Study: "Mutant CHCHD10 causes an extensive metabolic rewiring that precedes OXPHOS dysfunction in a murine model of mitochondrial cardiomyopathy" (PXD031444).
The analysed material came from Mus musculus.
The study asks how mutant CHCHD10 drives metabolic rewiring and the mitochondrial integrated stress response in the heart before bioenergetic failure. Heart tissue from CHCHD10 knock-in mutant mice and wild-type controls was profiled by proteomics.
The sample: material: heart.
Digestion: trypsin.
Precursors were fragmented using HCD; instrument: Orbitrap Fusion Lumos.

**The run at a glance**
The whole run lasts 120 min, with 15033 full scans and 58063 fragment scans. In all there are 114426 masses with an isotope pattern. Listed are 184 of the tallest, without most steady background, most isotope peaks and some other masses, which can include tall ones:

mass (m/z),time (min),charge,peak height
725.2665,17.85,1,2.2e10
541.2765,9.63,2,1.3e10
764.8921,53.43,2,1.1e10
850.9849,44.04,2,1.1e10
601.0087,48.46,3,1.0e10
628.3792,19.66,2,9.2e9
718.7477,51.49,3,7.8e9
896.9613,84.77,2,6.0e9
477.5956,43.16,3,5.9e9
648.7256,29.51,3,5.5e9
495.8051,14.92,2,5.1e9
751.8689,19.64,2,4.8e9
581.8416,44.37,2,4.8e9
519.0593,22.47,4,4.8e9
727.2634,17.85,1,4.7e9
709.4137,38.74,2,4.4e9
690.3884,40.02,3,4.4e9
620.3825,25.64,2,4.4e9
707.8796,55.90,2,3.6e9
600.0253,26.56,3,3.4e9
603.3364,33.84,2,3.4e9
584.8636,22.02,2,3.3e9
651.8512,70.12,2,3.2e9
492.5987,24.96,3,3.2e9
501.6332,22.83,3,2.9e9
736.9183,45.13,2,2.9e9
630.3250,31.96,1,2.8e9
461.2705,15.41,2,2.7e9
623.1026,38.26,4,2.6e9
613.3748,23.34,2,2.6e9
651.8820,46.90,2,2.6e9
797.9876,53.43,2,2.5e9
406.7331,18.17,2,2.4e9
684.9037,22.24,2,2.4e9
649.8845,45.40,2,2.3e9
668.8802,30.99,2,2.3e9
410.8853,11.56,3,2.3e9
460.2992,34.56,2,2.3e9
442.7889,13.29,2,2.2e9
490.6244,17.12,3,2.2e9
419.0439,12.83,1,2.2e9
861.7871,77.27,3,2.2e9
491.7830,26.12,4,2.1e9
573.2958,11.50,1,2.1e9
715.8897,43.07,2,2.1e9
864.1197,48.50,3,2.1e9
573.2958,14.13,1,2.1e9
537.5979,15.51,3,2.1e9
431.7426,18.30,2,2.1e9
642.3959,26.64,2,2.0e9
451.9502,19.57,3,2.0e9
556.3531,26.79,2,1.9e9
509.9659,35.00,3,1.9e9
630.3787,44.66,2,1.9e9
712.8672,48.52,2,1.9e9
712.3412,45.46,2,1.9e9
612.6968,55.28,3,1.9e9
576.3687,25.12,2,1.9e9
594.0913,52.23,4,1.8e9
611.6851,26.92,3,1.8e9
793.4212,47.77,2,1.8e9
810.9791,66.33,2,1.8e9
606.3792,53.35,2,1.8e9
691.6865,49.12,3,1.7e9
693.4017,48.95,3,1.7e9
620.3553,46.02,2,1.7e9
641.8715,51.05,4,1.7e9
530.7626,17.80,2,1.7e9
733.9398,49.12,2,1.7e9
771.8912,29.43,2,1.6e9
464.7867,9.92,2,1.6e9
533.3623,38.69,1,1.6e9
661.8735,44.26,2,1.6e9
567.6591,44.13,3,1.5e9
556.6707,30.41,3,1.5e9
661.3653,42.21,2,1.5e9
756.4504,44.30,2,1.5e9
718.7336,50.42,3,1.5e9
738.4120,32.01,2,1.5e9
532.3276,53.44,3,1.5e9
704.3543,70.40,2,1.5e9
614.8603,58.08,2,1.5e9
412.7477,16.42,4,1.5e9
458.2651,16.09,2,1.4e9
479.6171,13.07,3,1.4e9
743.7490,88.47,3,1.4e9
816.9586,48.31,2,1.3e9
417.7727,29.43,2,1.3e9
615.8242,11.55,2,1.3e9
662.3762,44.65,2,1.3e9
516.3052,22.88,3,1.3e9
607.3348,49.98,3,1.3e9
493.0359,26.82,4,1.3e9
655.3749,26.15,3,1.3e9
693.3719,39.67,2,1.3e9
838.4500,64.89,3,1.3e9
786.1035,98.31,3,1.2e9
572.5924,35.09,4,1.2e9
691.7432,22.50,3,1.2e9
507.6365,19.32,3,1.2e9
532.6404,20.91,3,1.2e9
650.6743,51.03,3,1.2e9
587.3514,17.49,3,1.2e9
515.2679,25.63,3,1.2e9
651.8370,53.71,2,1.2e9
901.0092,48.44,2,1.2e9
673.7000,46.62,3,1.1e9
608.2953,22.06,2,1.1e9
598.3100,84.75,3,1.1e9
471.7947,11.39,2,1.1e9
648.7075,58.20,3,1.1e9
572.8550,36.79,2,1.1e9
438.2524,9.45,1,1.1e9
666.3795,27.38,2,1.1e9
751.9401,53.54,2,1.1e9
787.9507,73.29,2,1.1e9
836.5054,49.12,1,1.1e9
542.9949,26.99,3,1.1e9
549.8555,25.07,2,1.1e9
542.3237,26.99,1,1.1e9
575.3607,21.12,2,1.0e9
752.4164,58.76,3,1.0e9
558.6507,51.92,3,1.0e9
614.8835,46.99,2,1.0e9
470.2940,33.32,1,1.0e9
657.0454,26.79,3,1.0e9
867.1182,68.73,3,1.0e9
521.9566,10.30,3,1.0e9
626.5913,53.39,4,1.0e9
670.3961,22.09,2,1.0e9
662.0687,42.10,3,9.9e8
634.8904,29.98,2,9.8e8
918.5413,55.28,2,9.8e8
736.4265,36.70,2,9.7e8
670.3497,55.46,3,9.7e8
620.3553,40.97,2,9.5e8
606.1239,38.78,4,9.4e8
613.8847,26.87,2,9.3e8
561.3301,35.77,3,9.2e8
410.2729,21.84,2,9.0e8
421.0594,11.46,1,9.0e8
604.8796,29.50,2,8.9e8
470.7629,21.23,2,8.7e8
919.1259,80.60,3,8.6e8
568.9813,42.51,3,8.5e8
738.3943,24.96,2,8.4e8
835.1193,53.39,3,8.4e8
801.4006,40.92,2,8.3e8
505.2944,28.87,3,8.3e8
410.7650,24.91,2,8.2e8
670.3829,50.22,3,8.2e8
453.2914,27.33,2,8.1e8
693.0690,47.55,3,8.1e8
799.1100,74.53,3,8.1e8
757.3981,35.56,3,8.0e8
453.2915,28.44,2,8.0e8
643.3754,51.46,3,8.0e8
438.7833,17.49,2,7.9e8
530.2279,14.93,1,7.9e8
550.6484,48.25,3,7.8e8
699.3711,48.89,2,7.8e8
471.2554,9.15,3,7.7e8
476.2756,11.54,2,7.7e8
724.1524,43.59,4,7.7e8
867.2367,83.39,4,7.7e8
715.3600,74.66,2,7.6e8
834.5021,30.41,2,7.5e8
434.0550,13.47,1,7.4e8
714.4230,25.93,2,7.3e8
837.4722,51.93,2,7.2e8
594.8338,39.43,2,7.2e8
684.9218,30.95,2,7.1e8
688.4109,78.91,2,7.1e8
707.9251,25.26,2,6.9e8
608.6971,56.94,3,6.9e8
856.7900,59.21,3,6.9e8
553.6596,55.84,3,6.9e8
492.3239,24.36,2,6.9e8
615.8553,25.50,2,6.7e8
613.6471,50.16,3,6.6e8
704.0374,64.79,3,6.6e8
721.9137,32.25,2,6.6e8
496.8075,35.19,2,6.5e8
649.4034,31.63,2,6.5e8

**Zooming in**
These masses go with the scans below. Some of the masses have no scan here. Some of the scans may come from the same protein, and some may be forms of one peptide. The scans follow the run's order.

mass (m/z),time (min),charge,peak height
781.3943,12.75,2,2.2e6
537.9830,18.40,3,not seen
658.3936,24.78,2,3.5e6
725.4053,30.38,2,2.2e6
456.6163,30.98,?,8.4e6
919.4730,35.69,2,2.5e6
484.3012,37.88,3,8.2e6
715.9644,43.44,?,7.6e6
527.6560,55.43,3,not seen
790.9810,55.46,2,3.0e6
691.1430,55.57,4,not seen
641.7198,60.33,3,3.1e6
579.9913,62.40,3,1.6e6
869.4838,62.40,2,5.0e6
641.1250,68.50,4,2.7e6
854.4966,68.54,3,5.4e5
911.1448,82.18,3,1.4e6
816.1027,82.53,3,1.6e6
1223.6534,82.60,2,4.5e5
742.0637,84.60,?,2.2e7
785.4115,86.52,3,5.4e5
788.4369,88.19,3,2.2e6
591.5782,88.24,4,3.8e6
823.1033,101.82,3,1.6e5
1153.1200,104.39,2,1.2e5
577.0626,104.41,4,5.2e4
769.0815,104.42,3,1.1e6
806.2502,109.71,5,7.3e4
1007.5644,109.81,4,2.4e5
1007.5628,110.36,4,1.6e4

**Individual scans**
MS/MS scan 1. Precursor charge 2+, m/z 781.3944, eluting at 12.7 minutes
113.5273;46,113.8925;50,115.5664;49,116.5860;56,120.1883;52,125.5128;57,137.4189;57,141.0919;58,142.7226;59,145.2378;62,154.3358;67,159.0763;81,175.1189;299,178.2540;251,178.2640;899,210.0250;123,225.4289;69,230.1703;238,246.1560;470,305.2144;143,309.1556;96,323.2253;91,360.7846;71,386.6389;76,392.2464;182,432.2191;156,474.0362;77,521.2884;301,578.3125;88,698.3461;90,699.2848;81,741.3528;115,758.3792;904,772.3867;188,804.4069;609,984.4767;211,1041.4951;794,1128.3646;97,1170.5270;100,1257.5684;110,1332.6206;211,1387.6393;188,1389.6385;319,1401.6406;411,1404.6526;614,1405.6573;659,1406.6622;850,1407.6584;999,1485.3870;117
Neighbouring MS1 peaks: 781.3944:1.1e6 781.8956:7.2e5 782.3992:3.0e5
Matches:
* [+304.2071]-SEGPEPTQGEAR (near certain, 99%)
Source protein: Caveolae-associated protein 1 (Cavin1, O54724)
Interpreted peaks:
ion	m/z
y7	758.3792
y10	1041.4951
b5	804.4069
y2	246.1560
b2	521.2884
y1	175.1189
y9	984.4767
precursor-18^2	772.3867
b1	392.2464
y4	432.2191
whole tag	305.2144
y7-17	741.3528
b3	578.3125

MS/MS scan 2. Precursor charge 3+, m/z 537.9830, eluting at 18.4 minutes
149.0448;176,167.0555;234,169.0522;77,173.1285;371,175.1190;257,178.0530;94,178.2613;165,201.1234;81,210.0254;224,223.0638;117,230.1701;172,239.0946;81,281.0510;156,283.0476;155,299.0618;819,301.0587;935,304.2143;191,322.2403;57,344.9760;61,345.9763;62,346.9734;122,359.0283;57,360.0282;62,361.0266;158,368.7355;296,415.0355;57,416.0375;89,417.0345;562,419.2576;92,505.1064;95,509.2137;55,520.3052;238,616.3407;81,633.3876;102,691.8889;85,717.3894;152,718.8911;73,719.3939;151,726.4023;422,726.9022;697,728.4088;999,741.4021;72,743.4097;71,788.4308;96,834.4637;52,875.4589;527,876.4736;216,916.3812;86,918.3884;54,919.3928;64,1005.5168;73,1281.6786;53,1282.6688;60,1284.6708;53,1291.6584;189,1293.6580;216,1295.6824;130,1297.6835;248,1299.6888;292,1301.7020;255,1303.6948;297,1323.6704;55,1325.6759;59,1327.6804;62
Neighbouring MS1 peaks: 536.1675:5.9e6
Matches:
* [+304.2071]-NTLQDEK[+304.2071]R (very likely, 90%)
Source protein: Myosin-11 (Myh11, O08638)
Interpreted peaks:
ion	m/z
y3^2	368.7355
y1	175.1190
b2	520.3052
b5	876.4736
y2^2	304.2143
b3	633.3876
b1	419.2576
b6	1005.5168
y4-17	834.4637

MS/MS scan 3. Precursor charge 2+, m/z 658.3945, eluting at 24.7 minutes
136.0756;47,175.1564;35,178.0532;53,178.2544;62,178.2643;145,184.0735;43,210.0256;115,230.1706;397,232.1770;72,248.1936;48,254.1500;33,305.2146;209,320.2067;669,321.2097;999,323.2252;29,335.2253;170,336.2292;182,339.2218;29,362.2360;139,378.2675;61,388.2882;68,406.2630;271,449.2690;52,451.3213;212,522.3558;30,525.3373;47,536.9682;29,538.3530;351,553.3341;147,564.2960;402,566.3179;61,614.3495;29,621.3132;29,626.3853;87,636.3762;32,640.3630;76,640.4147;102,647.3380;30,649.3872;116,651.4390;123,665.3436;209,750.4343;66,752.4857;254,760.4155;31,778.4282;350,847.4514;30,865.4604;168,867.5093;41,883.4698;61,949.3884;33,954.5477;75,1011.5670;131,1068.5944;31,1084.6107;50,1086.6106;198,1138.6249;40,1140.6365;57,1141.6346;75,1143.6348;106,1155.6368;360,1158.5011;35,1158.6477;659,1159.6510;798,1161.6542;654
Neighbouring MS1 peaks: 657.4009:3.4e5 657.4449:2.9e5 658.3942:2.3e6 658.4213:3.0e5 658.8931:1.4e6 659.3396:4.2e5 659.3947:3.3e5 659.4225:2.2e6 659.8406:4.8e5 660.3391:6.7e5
Matches:
* [+304.2071]-GSDTISK[+304.2071] (very likely, 90%)
Source protein: Endothelial cell-selective adhesion molecule (Esam, Q925F2)
Interpreted peaks:
ion	m/z
b3	564.2960
y2	538.3530
b5	778.4282
y4	752.4857
y1	451.3213
b4	665.3436
whole tag	305.2146
b6	865.4604
b1	362.2360
y3	651.4390
precursor-18^2	649.3872
y6	954.5477
a5	750.4343
b2	449.2690
y5	867.5093
b5-18	760.4155
b6-18	847.4514
b4-18	647.3380

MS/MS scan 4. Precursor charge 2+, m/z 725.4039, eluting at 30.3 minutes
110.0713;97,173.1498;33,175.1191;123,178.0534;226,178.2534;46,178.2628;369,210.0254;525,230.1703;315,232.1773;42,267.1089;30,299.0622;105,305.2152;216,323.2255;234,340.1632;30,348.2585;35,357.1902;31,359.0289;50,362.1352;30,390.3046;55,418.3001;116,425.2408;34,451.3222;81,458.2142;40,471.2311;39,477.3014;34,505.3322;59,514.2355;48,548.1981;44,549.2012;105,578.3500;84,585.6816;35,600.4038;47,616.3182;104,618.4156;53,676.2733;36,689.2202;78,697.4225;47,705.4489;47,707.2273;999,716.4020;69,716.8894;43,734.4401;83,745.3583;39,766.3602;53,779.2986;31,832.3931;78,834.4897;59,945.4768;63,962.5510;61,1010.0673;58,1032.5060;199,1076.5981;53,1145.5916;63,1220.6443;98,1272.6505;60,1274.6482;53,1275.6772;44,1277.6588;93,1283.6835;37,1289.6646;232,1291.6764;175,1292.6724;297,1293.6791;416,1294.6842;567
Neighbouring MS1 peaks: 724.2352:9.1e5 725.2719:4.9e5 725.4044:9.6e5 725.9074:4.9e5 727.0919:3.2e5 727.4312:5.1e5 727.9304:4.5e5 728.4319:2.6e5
Matches:
* [+304.2071]-LSISEQNAQR (near certain, 99%)
Source protein: Apolipoprotein B-100 (Apob, E9Q414)
Interpreted peaks:
ion	m/z
whole tag	305.2152
y9	1032.5060
y1	175.1191
b1	418.3001
y5	616.3182
y7	832.3931
precursor-18^2	716.4020
y8	945.4768
b6	962.5510
b5	834.4897
b2	505.3322
a1	390.3046
b3	618.4156
b7	1076.5981
b3-18	600.4038
b4	705.4489
precursor-17^2	716.8894
y6	745.3583
y4-17	471.2311
y3-17	357.1902

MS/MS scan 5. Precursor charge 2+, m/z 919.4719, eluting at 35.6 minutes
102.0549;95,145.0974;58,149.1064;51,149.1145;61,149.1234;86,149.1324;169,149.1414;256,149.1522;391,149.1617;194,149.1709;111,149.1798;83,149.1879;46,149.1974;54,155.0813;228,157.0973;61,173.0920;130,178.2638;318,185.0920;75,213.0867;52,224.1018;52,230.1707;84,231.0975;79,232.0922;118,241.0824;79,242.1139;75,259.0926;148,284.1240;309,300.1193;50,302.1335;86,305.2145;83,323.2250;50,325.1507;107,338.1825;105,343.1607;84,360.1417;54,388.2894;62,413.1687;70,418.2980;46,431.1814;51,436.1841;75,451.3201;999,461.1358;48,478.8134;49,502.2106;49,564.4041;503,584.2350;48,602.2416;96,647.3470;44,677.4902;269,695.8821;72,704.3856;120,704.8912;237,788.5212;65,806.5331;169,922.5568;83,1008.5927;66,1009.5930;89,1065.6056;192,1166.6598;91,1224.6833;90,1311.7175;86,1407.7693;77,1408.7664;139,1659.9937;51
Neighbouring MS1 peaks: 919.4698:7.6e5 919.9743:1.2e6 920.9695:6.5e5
Matches:
* ATEEPSGTGSDELIK[+304.2071] (near certain, 99%)
Source protein: Caveolae-associated protein 1 (Cavin1, O54724)
Interpreted peaks:
ion	m/z
y1	451.3201
y2	564.4041
b3-18	284.1240
y3	677.4902
b2-18	155.0813
y7	1065.6056
y4	806.5331
internal-EE	259.0926
b2	173.0920
y11^2	704.3856
imm. E	102.0549
y8	1166.6598
b3	302.1335
internal-PSGT	343.1607
whole tag	305.2145
internal-EE-18	241.0824
internal-TE	231.0975
y11	1407.7693
internal-PS	185.0920
internal-PSG	242.1139
y11-17^2	695.8821
b4-18	413.1687
y6	1008.5927
y4-18	788.5212
internal-PS-28	157.0973
a2	145.0974
internal-TEE	360.1417
internal-TE-18	213.0867
internal-PSG-18	224.1018
b4	431.1814
y10-17^2	647.3470

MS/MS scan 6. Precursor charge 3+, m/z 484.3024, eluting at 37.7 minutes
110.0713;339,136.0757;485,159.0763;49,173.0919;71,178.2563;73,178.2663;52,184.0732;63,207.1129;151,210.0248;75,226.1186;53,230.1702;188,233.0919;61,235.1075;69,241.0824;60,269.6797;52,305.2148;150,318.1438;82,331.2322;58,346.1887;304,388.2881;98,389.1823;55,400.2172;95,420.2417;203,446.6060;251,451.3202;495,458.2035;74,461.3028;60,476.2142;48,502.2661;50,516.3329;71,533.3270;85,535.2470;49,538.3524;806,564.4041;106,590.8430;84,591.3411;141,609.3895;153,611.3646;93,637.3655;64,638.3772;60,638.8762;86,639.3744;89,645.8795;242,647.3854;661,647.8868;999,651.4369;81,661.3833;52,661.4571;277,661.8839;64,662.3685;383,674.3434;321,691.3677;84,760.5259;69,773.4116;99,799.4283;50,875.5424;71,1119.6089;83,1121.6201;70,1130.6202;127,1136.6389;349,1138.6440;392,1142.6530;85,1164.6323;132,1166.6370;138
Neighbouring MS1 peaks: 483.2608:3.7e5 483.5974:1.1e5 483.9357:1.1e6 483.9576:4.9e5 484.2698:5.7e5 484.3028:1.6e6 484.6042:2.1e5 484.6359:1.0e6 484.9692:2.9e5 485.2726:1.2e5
Matches:
* [+304.2071]-DRDVPK[+304.2071]L (near certain, 98%)
Source protein: Protein HTATIP2 (Htatip2, Q9Z2G9)
Interpreted peaks:
ion	m/z
b3-17	674.3434
b3^2	346.1887
y3	661.4571
b1	420.2417
whole tag	305.2148
y2	564.4041
b4-17	773.4116
b3	691.3677
y6^2	516.3329
y4	760.5259
y3^2	331.2322

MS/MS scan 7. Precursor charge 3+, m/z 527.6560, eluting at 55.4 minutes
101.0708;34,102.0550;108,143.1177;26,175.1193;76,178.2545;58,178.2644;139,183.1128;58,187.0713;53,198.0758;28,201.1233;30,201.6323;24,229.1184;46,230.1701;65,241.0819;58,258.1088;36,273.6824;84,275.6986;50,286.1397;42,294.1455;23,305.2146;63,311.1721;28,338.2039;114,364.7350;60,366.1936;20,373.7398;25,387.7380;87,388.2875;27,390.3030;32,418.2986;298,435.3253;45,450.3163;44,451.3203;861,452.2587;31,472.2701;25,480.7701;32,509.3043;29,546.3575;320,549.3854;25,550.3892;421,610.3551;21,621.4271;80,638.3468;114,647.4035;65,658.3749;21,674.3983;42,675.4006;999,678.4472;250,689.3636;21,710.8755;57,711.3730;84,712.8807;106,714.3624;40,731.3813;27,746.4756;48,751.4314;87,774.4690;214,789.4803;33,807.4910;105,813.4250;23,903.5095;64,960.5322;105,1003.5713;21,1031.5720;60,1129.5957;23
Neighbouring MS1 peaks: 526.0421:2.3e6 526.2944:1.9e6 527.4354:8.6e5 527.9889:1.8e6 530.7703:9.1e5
Matches:
* [+304.2071]-LQEVEGAVK[+304.2071] (near certain, 99%)
Source protein: Myosin-11 (Myh11, O08638)
Interpreted peaks:
ion	m/z
b3	675.4006
y1	451.3203
y2	550.3892
b2	546.3575
b1	418.2986
y4	678.4472
b4	774.4690
imm. E	102.0550
y5	807.4910
b6	960.5322
y3	621.4271
a3	647.4035
b5	903.5095
whole tag	305.2146
b7	1031.5720
internal-EG	187.0713
y2^2	275.6986
a4	746.4756
internal-EV	229.1184
internal-VEG	286.1397
internal-QE	258.1088
imm. Q	101.0708
y5-18	789.4803
a1	390.3030
internal-EV-28	201.1233
y7-18^2	509.3043
a7	1003.5713
b3-17	658.3749

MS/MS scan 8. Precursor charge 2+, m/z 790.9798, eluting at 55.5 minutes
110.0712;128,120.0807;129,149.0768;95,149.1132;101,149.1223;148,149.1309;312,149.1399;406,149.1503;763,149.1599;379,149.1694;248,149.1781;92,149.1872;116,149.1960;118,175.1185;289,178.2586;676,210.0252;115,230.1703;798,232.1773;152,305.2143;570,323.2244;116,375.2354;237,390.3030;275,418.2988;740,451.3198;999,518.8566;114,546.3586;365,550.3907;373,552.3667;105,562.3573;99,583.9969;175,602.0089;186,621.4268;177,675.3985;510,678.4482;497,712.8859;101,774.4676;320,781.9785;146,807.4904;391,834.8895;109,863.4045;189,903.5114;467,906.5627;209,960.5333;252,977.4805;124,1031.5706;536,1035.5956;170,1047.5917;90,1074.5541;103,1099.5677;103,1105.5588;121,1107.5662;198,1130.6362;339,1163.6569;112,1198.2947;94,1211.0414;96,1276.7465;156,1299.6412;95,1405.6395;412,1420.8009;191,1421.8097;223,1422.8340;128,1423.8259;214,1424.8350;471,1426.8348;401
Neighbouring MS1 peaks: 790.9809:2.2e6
The same neutral mass as scan 7, in a different charge state and at about the same time. Shared peaks include that scan's b5, b6, b7, y1, y2, y3, y4 and y5.
Matches:
* [+304.2071]-LQEVEGAVK[+304.2071] (near certain, 99%)
Source protein: Myosin-11 (Myh11, O08638)
Interpreted peaks:
ion	m/z
y1	451.3198
b1	418.2988
whole tag	305.2143
b7	1031.5706
b3	675.3985
y4	678.4482
b5	903.5114
y5	807.4904
y2	550.3907
b2	546.3586
b8	1130.6362
b4	774.4676
a1	390.3030
b6	960.5333
y6	906.5627
y3	621.4268
y7	1035.5956
precursor-18^2	781.9785
y8	1163.6569

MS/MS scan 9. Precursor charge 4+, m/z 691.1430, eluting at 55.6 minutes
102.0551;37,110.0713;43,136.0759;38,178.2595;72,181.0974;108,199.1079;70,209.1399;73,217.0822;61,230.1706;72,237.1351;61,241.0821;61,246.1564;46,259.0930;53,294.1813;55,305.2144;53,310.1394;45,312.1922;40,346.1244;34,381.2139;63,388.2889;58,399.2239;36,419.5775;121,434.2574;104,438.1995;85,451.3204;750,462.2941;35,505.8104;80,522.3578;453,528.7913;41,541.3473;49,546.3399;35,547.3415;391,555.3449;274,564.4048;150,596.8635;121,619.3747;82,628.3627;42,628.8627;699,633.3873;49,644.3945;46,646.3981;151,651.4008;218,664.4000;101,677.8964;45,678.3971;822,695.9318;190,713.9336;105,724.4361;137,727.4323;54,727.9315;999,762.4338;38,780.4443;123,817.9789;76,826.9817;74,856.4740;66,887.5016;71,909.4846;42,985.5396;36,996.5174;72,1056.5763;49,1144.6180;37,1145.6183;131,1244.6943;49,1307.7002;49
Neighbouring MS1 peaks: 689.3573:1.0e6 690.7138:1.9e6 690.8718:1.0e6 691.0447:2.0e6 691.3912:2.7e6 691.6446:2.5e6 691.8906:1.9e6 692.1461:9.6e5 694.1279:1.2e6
Matches:
* [+304.2071]-K[+304.2071]GESVM[+15.9949]VVPTLSEEEAK[+304.2071] (near certain, 99%)
Source protein: Peroxiredoxin-6 (Prdx6, O08709)
Interpreted peaks:
ion	m/z
b8^2	727.9315
b7^2	678.3971
y1	451.3204
b6^2	628.8627
y2	522.3578
b5^2	555.3449
y3	651.4008
y4	780.4443
internal-PT-18	181.0974
b4^2	505.8104
b10-18^2	817.9789
b10^2	826.9817
y6	996.5174
internal-PT	199.1079
internal-EE-18	241.0821
internal-ES	217.0822
internal-PTL-18	294.1813
whole tag	305.2144
internal-EE	259.0930
y3-18	633.3873
y9	1307.7002
y5	909.4846
internal-PTL	312.1922
y4-18	762.4338
imm. E	102.0551
internal-PTLS	399.2239
b3^2	462.2941
b5-18^2	546.3399
internal-SEE	346.1244
Probably mixed in: [+304.2071]-ELPPDQAQYC[+57.0215]IK[+304.2071], 3+, precursor 690.71. Ions: b2 547.3415, y2 564.4048, b3 644.3945, y3 724.4361, b5 856.4740, y4 887.5016

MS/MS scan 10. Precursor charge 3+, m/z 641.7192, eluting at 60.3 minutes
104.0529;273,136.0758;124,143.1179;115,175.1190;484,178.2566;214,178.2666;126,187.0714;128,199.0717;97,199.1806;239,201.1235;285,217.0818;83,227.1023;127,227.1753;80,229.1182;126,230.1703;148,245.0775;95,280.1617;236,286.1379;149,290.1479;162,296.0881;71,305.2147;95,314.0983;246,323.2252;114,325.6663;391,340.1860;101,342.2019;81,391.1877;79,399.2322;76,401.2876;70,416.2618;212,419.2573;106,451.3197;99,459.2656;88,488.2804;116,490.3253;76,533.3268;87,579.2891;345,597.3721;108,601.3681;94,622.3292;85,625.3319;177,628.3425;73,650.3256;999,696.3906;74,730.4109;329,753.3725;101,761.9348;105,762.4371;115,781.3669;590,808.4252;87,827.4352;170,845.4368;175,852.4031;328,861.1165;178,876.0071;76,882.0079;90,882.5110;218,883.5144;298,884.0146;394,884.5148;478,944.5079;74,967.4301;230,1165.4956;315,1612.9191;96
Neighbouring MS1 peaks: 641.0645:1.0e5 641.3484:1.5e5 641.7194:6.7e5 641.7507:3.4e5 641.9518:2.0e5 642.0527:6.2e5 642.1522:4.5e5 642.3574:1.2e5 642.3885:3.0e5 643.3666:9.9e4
Matches:
* [+304.2071]-K[+304.2071]LEVN[+0.9840]EAELLR (very likely, 85%)
* something unlisted (long shot, 15%)
Source protein: Caveolae-associated protein 1 (Cavin1, O54724)
Interpreted peaks:
ion	m/z
y1	175.1190
y6	730.4109
y7	845.4368
b8^2 isotope	762.4371
b5^2	597.3721
b8^2	761.9348
whole tag	305.2147
y5	601.3681
b3^2	490.3253
y8	944.5079
y3	401.2876

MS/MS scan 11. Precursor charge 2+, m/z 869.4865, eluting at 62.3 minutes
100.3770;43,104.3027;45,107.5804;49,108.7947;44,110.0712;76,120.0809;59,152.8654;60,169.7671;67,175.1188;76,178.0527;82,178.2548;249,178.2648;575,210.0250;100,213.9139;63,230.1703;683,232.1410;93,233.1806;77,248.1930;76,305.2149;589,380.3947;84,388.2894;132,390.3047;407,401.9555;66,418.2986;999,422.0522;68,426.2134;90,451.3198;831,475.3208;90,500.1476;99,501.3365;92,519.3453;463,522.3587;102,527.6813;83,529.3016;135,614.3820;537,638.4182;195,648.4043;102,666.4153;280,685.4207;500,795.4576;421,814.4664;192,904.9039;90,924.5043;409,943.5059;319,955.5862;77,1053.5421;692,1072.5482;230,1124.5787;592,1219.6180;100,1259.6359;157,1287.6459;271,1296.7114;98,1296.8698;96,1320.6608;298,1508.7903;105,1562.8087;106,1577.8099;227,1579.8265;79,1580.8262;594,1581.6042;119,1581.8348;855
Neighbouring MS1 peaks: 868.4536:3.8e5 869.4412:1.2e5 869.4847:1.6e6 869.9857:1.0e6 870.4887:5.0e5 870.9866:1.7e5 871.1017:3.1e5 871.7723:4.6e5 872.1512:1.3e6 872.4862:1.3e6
Matches:
* [+304.2071]-LTFEEEAYK[+304.2071] (near certain, 99%)
Source protein: Protein HTATIP2 (Htatip2, Q9Z2G9)
Interpreted peaks:
ion	m/z
b1	418.2986
y1	451.3198
b6	1053.5421
b7	1124.5787
whole tag	305.2149
y2	614.3820
y3	685.4207
b2	519.3453
b4	795.4576
b5	924.5043
a1	390.3047
y5	943.5059
y8	1320.6608
b3	666.4153
b8	1287.6459
y6	1072.5482
a3	638.4182
y4	814.4664
b3-18	648.4043
y7	1219.6180
b2-18	501.3365
imm. F	120.0809

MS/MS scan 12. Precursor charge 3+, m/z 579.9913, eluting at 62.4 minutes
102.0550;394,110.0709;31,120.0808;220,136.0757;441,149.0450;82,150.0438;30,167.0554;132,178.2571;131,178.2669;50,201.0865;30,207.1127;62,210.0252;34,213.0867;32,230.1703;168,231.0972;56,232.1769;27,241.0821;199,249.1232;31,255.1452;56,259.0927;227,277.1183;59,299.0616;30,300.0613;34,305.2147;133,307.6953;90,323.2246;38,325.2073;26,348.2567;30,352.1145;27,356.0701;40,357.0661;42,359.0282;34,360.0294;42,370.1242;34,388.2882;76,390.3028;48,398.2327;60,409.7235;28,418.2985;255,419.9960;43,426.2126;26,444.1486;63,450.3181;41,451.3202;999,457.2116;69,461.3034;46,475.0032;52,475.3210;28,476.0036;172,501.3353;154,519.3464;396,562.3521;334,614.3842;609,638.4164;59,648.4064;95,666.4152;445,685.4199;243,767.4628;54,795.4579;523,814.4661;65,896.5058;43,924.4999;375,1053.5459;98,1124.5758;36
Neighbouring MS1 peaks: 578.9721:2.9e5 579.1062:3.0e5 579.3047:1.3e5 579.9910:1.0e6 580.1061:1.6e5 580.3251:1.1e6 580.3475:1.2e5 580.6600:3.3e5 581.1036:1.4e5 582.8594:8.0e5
The same neutral mass as scan 11, at another charge and at about the same time. Recurring here: scan 11's b4, b5, b6, b7, y1, y2, y3 and y4.
Matches:
* [+304.2071]-LTFEEEAYK[+304.2071] (near certain, 99%)
Source protein: Protein HTATIP2 (Htatip2, Q9Z2G9)
Interpreted peaks:
ion	m/z
y1	451.3202
y2	614.3842
b4	795.4579
b3	666.4152
imm. Y	136.0757
b2	519.3464
imm. E	102.0550
b5	924.4999
b1	418.2985
y3	685.4199
internal-EE	259.0927
imm. F	120.0808
internal-EE-18	241.0821
b2-18	501.3353
whole tag	305.2147
b6	1053.5459
b3-18	648.4064
y2^2	307.6953
y4	814.4661
a3	638.4164
internal-FE	277.1183
internal-EE-28	231.0972
a4	767.4628
a1	390.3028
a5	896.5058
b7	1124.5758
internal-TF	249.1232
internal-EA	201.0865

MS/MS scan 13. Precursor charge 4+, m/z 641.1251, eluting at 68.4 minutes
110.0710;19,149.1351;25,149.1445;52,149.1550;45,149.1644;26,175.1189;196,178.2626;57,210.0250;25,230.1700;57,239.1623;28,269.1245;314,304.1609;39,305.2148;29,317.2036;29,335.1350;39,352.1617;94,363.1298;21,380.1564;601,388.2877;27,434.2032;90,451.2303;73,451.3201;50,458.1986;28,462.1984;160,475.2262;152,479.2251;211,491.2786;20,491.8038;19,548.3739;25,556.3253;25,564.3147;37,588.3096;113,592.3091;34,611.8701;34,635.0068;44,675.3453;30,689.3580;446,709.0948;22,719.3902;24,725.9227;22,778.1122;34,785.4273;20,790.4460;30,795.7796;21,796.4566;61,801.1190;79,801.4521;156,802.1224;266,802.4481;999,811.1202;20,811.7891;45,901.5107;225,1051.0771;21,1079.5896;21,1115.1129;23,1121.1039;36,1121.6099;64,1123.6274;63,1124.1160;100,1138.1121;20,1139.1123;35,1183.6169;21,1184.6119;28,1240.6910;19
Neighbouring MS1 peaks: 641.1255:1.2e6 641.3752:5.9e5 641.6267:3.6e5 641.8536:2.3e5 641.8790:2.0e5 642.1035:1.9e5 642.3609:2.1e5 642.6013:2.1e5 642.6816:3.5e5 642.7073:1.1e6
Matches:
* [+304.2071]-GEVEAK[+304.2071]VEELK[+304.2071]FDR (very likely, 90%)
Source protein: Protein HTATIP2 (Htatip2, Q9Z2G9)
Interpreted peaks:
ion	m/z
y1	175.1189
b13^3	796.4566
b6^2	611.8701
b9^2	790.4460
whole tag	305.2148
y6^2	556.3253
b4	719.3902
b11^3	709.0948
b8^2	725.9227
b2	491.2786
y7	1240.6910
y5^2	491.8038

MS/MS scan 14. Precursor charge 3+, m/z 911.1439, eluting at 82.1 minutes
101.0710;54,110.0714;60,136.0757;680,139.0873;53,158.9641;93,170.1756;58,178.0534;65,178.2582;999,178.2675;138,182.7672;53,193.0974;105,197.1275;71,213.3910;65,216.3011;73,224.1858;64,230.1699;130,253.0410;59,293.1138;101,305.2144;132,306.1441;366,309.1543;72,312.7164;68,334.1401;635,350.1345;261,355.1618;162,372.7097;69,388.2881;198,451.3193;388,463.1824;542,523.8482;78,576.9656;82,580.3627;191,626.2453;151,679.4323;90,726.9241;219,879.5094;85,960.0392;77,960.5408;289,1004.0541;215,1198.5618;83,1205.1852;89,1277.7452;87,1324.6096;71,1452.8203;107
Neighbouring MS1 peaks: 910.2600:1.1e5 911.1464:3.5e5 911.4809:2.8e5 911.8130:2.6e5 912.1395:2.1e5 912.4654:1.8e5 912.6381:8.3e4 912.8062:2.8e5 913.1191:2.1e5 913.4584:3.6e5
Matches:
* [+42.0106]-AGYEYVSPEQLSGFDK[+304.2071]YK[+304.2071] (very likely, 90%)
Source protein: Ethanolaminephosphotransferase 1 (Selenoi, Q80TA1)
Interpreted peaks:
ion	m/z
imm. Y	136.0757
b3	334.1401
b4	463.1824
y1	451.3193
a3	306.1441
y11^2	960.5408
internal-GYE	350.1345
y7^2	726.9241
y12^2	1004.0541
internal-PEQ	355.1618
b5	626.2453
whole tag	305.2144
internal-YE	293.1138
y3^2	523.8482
imm. Q	101.0710

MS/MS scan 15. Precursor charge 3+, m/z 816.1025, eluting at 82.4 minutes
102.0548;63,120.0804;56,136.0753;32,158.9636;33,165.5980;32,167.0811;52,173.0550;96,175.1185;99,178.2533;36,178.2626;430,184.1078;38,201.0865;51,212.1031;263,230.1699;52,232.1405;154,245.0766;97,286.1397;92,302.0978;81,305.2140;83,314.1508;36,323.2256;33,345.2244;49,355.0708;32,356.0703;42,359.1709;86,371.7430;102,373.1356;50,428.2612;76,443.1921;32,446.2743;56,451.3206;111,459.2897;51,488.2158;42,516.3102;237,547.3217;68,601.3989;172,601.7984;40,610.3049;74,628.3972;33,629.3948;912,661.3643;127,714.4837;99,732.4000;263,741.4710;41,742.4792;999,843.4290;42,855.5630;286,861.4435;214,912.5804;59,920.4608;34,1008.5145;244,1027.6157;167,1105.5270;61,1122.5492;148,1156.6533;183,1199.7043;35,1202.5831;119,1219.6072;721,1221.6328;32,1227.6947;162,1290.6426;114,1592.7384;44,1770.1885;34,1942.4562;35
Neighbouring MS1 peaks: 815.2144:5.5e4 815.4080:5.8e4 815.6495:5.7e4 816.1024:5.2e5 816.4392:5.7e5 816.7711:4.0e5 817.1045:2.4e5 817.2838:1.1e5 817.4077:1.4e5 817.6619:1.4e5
Matches:
* [+304.2071]-PGGLLLGDEAPNFEANTTIGR (near certain, 99%)
Source protein: Peroxiredoxin-6 (Prdx6, O08709)
Interpreted peaks:
ion	m/z
b5	742.4792
b4	629.3948
y11	1219.6072
b6	855.5630
internal-PN	212.1031
y7	732.4000
y9	1008.5145
b3	516.3102
y8	861.4435
b9	1156.6533
a4	601.3989
b8	1027.6157
b10	1227.6947
y2	232.1405
y10	1122.5492
y6	661.3643
y11-17	1202.5831
y12	1290.6426
a5	714.4837
y1	175.1185
internal-DE	245.0766
internal-GD	173.0550
internal-LGD	286.1397
internal-PNF	359.1709
whole tag	305.2140
internal-GDE	302.0978
y4-18	428.2612
y11^2	610.3049
y5	547.3217
imm. E	102.0548
y10-17	1105.5270
b7	912.5804
y4	446.2743
imm. F	120.0804
internal-EA	201.0865
b2	459.2897
internal-GDEA	373.1356
y3	345.2244
internal-PNFE	488.2158
y8-18	843.4290
y11-17^2	601.7984
internal-PN-28	184.1078
a10	1199.7043

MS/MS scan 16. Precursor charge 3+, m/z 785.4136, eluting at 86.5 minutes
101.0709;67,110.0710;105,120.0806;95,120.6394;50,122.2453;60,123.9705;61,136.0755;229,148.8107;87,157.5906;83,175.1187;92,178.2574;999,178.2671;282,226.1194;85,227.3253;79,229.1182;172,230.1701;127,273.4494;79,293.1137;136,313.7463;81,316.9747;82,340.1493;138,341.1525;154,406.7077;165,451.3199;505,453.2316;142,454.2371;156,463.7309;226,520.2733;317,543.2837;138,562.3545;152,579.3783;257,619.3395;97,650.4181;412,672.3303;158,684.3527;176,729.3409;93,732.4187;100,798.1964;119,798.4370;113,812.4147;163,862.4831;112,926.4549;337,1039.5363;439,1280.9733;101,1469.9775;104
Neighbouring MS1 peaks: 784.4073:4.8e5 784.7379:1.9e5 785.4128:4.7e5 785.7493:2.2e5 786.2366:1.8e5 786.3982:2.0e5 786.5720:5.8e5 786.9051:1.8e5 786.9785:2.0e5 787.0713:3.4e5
Matches:
* [+304.2071]-DTYQNLYEEMLAQK[+304.2071] (near certain, 99%)
Source protein: Apolipoprotein B-100 (Apob, E9Q414)
Interpreted peaks:
ion	m/z
y1	451.3199
b6	1039.5363
y3	650.4181
b5	926.4549
y2	579.3783
imm. Y	136.0755
b3	684.3527
b4	812.4147
y2-17	562.3545
imm. Q	101.0709

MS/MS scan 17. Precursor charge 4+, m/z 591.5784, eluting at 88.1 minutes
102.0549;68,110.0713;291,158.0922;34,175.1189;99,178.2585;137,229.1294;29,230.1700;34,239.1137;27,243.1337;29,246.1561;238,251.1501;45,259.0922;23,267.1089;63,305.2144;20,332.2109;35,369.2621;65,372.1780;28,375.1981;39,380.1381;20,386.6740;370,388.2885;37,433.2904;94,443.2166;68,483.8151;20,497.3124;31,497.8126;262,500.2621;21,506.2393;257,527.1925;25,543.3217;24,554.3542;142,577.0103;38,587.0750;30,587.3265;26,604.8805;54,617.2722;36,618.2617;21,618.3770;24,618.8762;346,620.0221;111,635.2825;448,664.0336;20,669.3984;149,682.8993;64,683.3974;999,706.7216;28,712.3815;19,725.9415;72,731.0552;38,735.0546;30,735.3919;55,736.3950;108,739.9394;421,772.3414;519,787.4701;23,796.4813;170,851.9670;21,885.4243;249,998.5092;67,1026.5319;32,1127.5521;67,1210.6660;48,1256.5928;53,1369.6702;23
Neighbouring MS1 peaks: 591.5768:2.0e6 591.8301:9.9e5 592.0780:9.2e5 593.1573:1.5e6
Matches:
* [+304.2071]-K[+304.2071]QELEEILHEMEAR (near certain, 99%)
Source protein: Myosin-11 (Myh11, O08638)
Interpreted peaks:
ion	m/z
b6^2	683.3974
y6	772.3414
y5	635.2825
b7^2	739.9394
y6^2	386.6740
b5^2	618.8762
imm. H	110.0713
b3^2	497.8126
y4	506.2393
y7	885.4243
y2	246.1561
b8^2	796.4813
b4^2	554.3542
b10^3	620.0221
y1	175.1189
b2^2	433.2904
imm. E	102.0549
y7^2	443.2166
y8	998.5092
y9	1127.5521
b1^2	369.2621
internal-HE	267.1089
y10	1256.5928
internal-LH	251.1501
y3	375.1981
b9^3	577.0103
y5-18	617.2722
y1-17	158.0922
precursor-18^4	587.0750
y2-17	229.1294
internal-EL	243.1337
internal-ELE	372.1780
b12^3	706.7216
internal-HE-28	239.1137
precursor-17^4	587.3265
internal-HEME	527.1925
internal-EE	259.0922
y11	1369.6702
b8-18^2	787.4701
y5-17	618.2617
whole tag	305.2144

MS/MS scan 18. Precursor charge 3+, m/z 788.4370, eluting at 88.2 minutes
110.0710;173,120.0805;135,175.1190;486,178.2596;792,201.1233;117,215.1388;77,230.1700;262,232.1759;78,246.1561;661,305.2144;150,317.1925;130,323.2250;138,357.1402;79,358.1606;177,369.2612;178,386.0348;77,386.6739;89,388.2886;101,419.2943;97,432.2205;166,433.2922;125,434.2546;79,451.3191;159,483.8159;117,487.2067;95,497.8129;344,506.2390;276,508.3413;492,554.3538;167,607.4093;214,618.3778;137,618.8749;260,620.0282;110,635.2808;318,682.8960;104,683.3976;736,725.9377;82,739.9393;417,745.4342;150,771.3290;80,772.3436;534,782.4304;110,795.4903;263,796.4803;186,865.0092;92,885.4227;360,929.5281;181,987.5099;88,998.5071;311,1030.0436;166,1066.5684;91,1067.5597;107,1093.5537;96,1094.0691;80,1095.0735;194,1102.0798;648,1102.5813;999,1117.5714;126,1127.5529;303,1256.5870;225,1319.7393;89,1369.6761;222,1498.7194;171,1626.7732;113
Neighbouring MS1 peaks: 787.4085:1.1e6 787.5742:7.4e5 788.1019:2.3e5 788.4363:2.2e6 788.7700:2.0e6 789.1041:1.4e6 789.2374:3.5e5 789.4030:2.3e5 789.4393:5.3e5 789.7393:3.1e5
The same neutral mass as scan 17, at another charge and at about the same time. The peaks in common include scan 17's y5, y6, y6^2, y7, y8, y9, y10 and y11.
Matches:
* [+304.2071]-K[+304.2071]QELEEILHEMEAR (near certain, 99%)
Source protein: Myosin-11 (Myh11, O08638)
Interpreted peaks:
ion	m/z
b6^2	683.3976
y2	246.1561
y6	772.3436
y1	175.1190
b7^2	739.9393
y7	885.4227
b3^2	497.8129
y5	635.2808
y8	998.5071
y9	1127.5529
y4	506.2390
b5^2	618.8749
y10	1256.5870
y11	1369.6761
b8^2	796.4803
b10^2	929.5281
b1^2	369.2612
imm. H	110.0710
y12	1498.7194
b4^2	554.3538
whole tag	305.2144
b2^2	433.2922
y13	1626.7732
precursor-18^3	782.4304
b9^2	865.0092
y6^2	386.6739

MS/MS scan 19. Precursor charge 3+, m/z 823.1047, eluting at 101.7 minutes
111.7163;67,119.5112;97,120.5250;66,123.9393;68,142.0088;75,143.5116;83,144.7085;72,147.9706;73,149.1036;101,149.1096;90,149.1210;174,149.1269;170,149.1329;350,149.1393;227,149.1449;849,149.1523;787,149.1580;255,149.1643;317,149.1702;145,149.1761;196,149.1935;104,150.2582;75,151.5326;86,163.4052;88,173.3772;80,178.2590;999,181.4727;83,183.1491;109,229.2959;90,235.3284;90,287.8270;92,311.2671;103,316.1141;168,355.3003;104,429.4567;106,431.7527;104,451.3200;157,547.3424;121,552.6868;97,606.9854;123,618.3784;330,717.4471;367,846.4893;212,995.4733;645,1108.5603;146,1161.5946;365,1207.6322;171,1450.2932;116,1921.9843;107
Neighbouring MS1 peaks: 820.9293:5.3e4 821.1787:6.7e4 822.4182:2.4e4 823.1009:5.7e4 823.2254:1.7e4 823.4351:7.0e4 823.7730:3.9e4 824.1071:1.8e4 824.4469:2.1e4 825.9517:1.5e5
Matches:
* [+304.2071]-LEAVEGEEVVLPAWYTMAR (very likely, 90%)
Source protein: Endothelial cell-selective adhesion molecule (Esam, Q925F2)
Interpreted peaks:
ion	m/z
y8	995.4733
b4	717.4471
b8	1161.5946
b3	618.3784
b5	846.4893
y10	1207.6322
internal-EGE	316.1141
y9	1108.5603
b2	547.3424

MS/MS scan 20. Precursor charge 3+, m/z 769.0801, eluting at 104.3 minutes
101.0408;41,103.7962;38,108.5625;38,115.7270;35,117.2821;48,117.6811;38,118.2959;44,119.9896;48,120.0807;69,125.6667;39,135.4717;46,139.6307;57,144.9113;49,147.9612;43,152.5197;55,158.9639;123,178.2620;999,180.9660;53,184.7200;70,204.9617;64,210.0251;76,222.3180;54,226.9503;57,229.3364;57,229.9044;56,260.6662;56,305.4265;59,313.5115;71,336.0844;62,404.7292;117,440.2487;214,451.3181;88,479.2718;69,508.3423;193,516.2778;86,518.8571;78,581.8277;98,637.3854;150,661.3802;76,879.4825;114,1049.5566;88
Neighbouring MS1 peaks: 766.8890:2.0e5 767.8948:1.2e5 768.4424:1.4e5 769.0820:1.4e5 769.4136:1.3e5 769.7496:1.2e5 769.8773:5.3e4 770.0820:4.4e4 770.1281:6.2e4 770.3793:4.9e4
Matches:
* [+304.2071]-LQDFASTIEVMEEGK[+304.2071] (very likely, 90%)
Source protein: Myosin-11 (Myh11, O08638)
Interpreted peaks:
ion	m/z
y2	508.3423
y3	637.3854
b5	879.4825
y1	451.3181
b7-18	1049.5566
b3	661.3802
imm. F	120.0807

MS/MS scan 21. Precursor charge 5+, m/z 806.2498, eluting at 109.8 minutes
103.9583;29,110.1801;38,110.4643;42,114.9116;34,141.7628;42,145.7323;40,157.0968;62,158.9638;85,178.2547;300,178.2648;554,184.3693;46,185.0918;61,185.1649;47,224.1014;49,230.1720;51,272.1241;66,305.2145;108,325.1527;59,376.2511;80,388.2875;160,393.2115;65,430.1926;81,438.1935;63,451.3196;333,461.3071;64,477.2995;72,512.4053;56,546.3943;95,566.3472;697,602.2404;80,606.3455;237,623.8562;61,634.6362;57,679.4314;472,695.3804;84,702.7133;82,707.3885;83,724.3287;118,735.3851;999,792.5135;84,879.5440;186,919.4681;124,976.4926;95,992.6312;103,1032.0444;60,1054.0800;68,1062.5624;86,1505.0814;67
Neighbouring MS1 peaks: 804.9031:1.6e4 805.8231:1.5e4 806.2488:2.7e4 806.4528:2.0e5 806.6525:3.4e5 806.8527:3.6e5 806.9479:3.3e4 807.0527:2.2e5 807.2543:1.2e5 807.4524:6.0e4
Matches:
* [+304.2071]-ATEEPSGTGSDELIK[+304.2071]SDQVNGVLVLSLLDK[+304.2071] (very likely, 90%)
Source protein: Caveolae-associated protein 1 (Cavin1, O54724)
Interpreted peaks:
ion	m/z
b4	735.3851
y2	566.3472
y3	679.4314
y1	451.3196
b3	606.3455
y5	879.5440
b6	919.4681
whole tag	305.2145
y6	992.6312
internal-IK[+304.2071]	546.3943
b7	976.4926
b15^2	1062.5624
y4	792.5135
a4	707.3885
internal-SDQV	430.1926
b1	376.2511
b2	477.2995
internal-GV	157.0968
internal-PS	185.0918

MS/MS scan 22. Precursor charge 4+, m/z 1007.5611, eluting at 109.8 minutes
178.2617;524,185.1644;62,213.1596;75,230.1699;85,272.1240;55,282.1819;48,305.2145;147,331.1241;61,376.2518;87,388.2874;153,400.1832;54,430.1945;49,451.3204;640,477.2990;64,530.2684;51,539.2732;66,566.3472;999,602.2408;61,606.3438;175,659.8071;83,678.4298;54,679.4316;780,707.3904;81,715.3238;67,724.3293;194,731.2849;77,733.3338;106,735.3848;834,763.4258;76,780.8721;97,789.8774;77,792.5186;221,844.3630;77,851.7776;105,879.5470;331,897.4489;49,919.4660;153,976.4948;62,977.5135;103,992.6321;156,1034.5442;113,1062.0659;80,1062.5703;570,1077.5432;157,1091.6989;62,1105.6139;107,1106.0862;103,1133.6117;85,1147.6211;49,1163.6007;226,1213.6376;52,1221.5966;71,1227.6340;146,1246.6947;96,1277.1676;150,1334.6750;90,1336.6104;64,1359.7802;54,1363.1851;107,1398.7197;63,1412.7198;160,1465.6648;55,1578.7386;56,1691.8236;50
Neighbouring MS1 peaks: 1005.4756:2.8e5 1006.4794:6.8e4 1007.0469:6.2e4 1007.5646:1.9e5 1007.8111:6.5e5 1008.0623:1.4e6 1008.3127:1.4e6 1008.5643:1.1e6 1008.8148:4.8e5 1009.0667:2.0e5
The same neutral mass as scan 21, in a different charge state and at about the same time. Shared peaks include scan 21's b7, b15^2, y1, y2, y3, y4, y5 and y6.
Matches:
* [+304.2071]-ATEEPSGTGSDELIK[+304.2071]SDQVNGVLVLSLLDK[+304.2071] (near certain, 99%)
Source protein: Caveolae-associated protein 1 (Cavin1, O54724)
Interpreted peaks:
ion	m/z
y2	566.3472
b4	735.3848
y3	679.4316
y1	451.3204
b15^2	1062.5703
y5	879.5470
b17^2	1163.6007
y4	792.5186
b3	606.3438
b8	1077.5432
y6	992.6321
b6	919.4660
b19^2	1277.1676
whole tag	305.2145
b18^2	1227.6340
b16^2	1106.0862
b1	376.2518
a4	707.3904
internal-K[+304.2071]SDQ	763.4258
internal-VL	213.1596
b10	1221.5966
b11	1336.6104
b2	477.2990
y7	1091.6989
internal-VL-28	185.1644
b7	976.4948
internal-SDQ	331.1241
b13	1578.7386
b12	1465.6648
internal-PSGTG	400.1832
b14	1691.8236
internal-SDQV	430.1945

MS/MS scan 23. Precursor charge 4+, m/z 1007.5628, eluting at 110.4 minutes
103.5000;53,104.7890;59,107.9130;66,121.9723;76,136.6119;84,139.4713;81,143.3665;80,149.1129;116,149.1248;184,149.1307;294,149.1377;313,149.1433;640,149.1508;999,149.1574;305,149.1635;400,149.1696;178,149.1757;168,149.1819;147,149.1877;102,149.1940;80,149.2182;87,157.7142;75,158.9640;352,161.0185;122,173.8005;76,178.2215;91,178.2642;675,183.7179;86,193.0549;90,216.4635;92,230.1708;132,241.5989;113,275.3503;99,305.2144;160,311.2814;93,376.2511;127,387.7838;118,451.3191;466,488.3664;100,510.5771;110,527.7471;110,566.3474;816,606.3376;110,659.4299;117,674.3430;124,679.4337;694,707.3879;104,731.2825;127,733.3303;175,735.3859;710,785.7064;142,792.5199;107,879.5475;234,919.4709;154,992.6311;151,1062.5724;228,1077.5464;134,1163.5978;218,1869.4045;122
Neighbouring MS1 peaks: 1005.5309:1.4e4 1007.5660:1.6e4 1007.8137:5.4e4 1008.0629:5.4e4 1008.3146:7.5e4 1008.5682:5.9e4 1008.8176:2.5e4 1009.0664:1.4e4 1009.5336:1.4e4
Same precursor as scan 22. The peaks in common include that scan's b15^2, b17^2, y1, y2, y3, y4, y5 and y6.
Matches:
* [+304.2071]-ATEEPSGTGSDELIK[+304.2071]SDQVNGVLVLSLLDK[+304.2071] (very likely, 90%)
Source protein: Caveolae-associated protein 1 (Cavin1, O54724)
Interpreted peaks:
ion	m/z
y2	566.3474
b4	735.3859
y3	679.4337
y1	451.3191
y5	879.5475
b15^2	1062.5724
b17^2	1163.5978
whole tag	305.2144
b6	919.4709
y6	992.6311
b8	1077.5464
b1	376.2511
b3	606.3376
y4	792.5199
a4	707.3879

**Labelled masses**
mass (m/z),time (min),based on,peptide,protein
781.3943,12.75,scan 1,[+304.2071]-SEGPEPTQGEAR,Cavin1
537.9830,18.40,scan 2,[+304.2071]-NTLQDEK[+304.2071]R,Myh11
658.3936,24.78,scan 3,[+304.2071]-GSDTISK[+304.2071],Esam
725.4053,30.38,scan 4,[+304.2071]-LSISEQNAQR,Apob
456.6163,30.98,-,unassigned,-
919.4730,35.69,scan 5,ATEEPSGTGSDELIK[+304.2071],Cavin1
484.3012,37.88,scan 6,[+304.2071]-DRDVPK[+304.2071]L,Htatip2
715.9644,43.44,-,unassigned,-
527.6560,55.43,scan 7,[+304.2071]-LQEVEGAVK[+304.2071],Myh11
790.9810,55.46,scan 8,[+304.2071]-LQEVEGAVK[+304.2071],Myh11
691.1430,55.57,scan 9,[+304.2071]-K[+304.2071]GESVM[+15.9949]VVPTLSEEEAK[+304.2071],Prdx6
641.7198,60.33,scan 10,[+304.2071]-K[+304.2071]LEVN[+0.9840]EAELLR,Cavin1
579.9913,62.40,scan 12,[+304.2071]-LTFEEEAYK[+304.2071],Htatip2
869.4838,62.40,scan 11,[+304.2071]-LTFEEEAYK[+304.2071],Htatip2
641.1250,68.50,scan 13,[+304.2071]-GEVEAK[+304.2071]VEELK[+304.2071]FDR,Htatip2
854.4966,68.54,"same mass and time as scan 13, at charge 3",[+304.2071]-GEVEAK[+304.2071]VEELK[+304.2071]FDR,Htatip2
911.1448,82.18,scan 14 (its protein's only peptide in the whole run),[+42.0106]-AGYEYVSPEQLSGFDK[+304.2071]YK[+304.2071],Selenoi (rests on one peptide)
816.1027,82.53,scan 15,[+304.2071]-PGGLLLGDEAPNFEANTTIGR,Prdx6
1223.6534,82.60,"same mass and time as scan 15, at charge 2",[+304.2071]-PGGLLLGDEAPNFEANTTIGR,Prdx6
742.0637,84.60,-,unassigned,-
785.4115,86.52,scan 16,[+304.2071]-DTYQNLYEEMLAQK[+304.2071],Apob
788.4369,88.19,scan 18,[+304.2071]-K[+304.2071]QELEEILHEMEAR,Myh11
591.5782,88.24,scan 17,[+304.2071]-K[+304.2071]QELEEILHEMEAR,Myh11
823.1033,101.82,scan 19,[+304.2071]-LEAVEGEEVVLPAWYTMAR,Esam
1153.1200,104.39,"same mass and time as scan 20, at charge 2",[+304.2071]-LQDFASTIEVMEEGK[+304.2071],Myh11
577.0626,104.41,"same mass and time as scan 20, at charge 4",[+304.2071]-LQDFASTIEVMEEGK[+304.2071],Myh11
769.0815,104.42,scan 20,[+304.2071]-LQDFASTIEVMEEGK[+304.2071],Myh11
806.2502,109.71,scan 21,[+304.2071]-ATEEPSGTGSDELIK[+304.2071]SDQVNGVLVLSLLDK[+304.2071],Cavin1
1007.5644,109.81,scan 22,[+304.2071]-ATEEPSGTGSDELIK[+304.2071]SDQVNGVLVLSLLDK[+304.2071],Cavin1
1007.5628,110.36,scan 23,[+304.2071]-ATEEPSGTGSDELIK[+304.2071]SDQVNGVLVLSLLDK[+304.2071],Cavin1

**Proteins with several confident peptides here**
- Scans 1, 5, 10, 21, 22 and 23: 4 peptides of Caveolae-associated protein 1 (Cavin1, O54724). These scans cover residues 21-62 and 139-149 of its 392 residues.
- Scans 2, 7, 8, 17, 18 and 20: 4 peptides of Myosin-11 (Myh11, O08638). These scans cover residues 917-930, 1380-1394, 1725-1732 and 1801-1809 of its 1972 residues.
- Scans 3 and 19: 2 peptides of Endothelial cell-selective adhesion molecule (Esam, Q925F2). These scans cover residues 42-60 and 303-309 of its 394 residues.
- Scans 4 and 16: 2 peptides of Apolipoprotein B-100 (Apob, E9Q414). These scans cover residues 335-344 and 4090-4103 of its 4505 residues.
- Scans 6, 11, 12 and 13: 3 peptides of Protein HTATIP2 (Htatip2, Q9Z2G9). These scans cover residues 55-63, 148-161 and 236-242 of its 242 residues.
- Scans 9 and 15: 2 peptides of Peroxiredoxin-6 (Prdx6, O08709). These scans cover residues 2-22 and 183-199 of its 224 residues.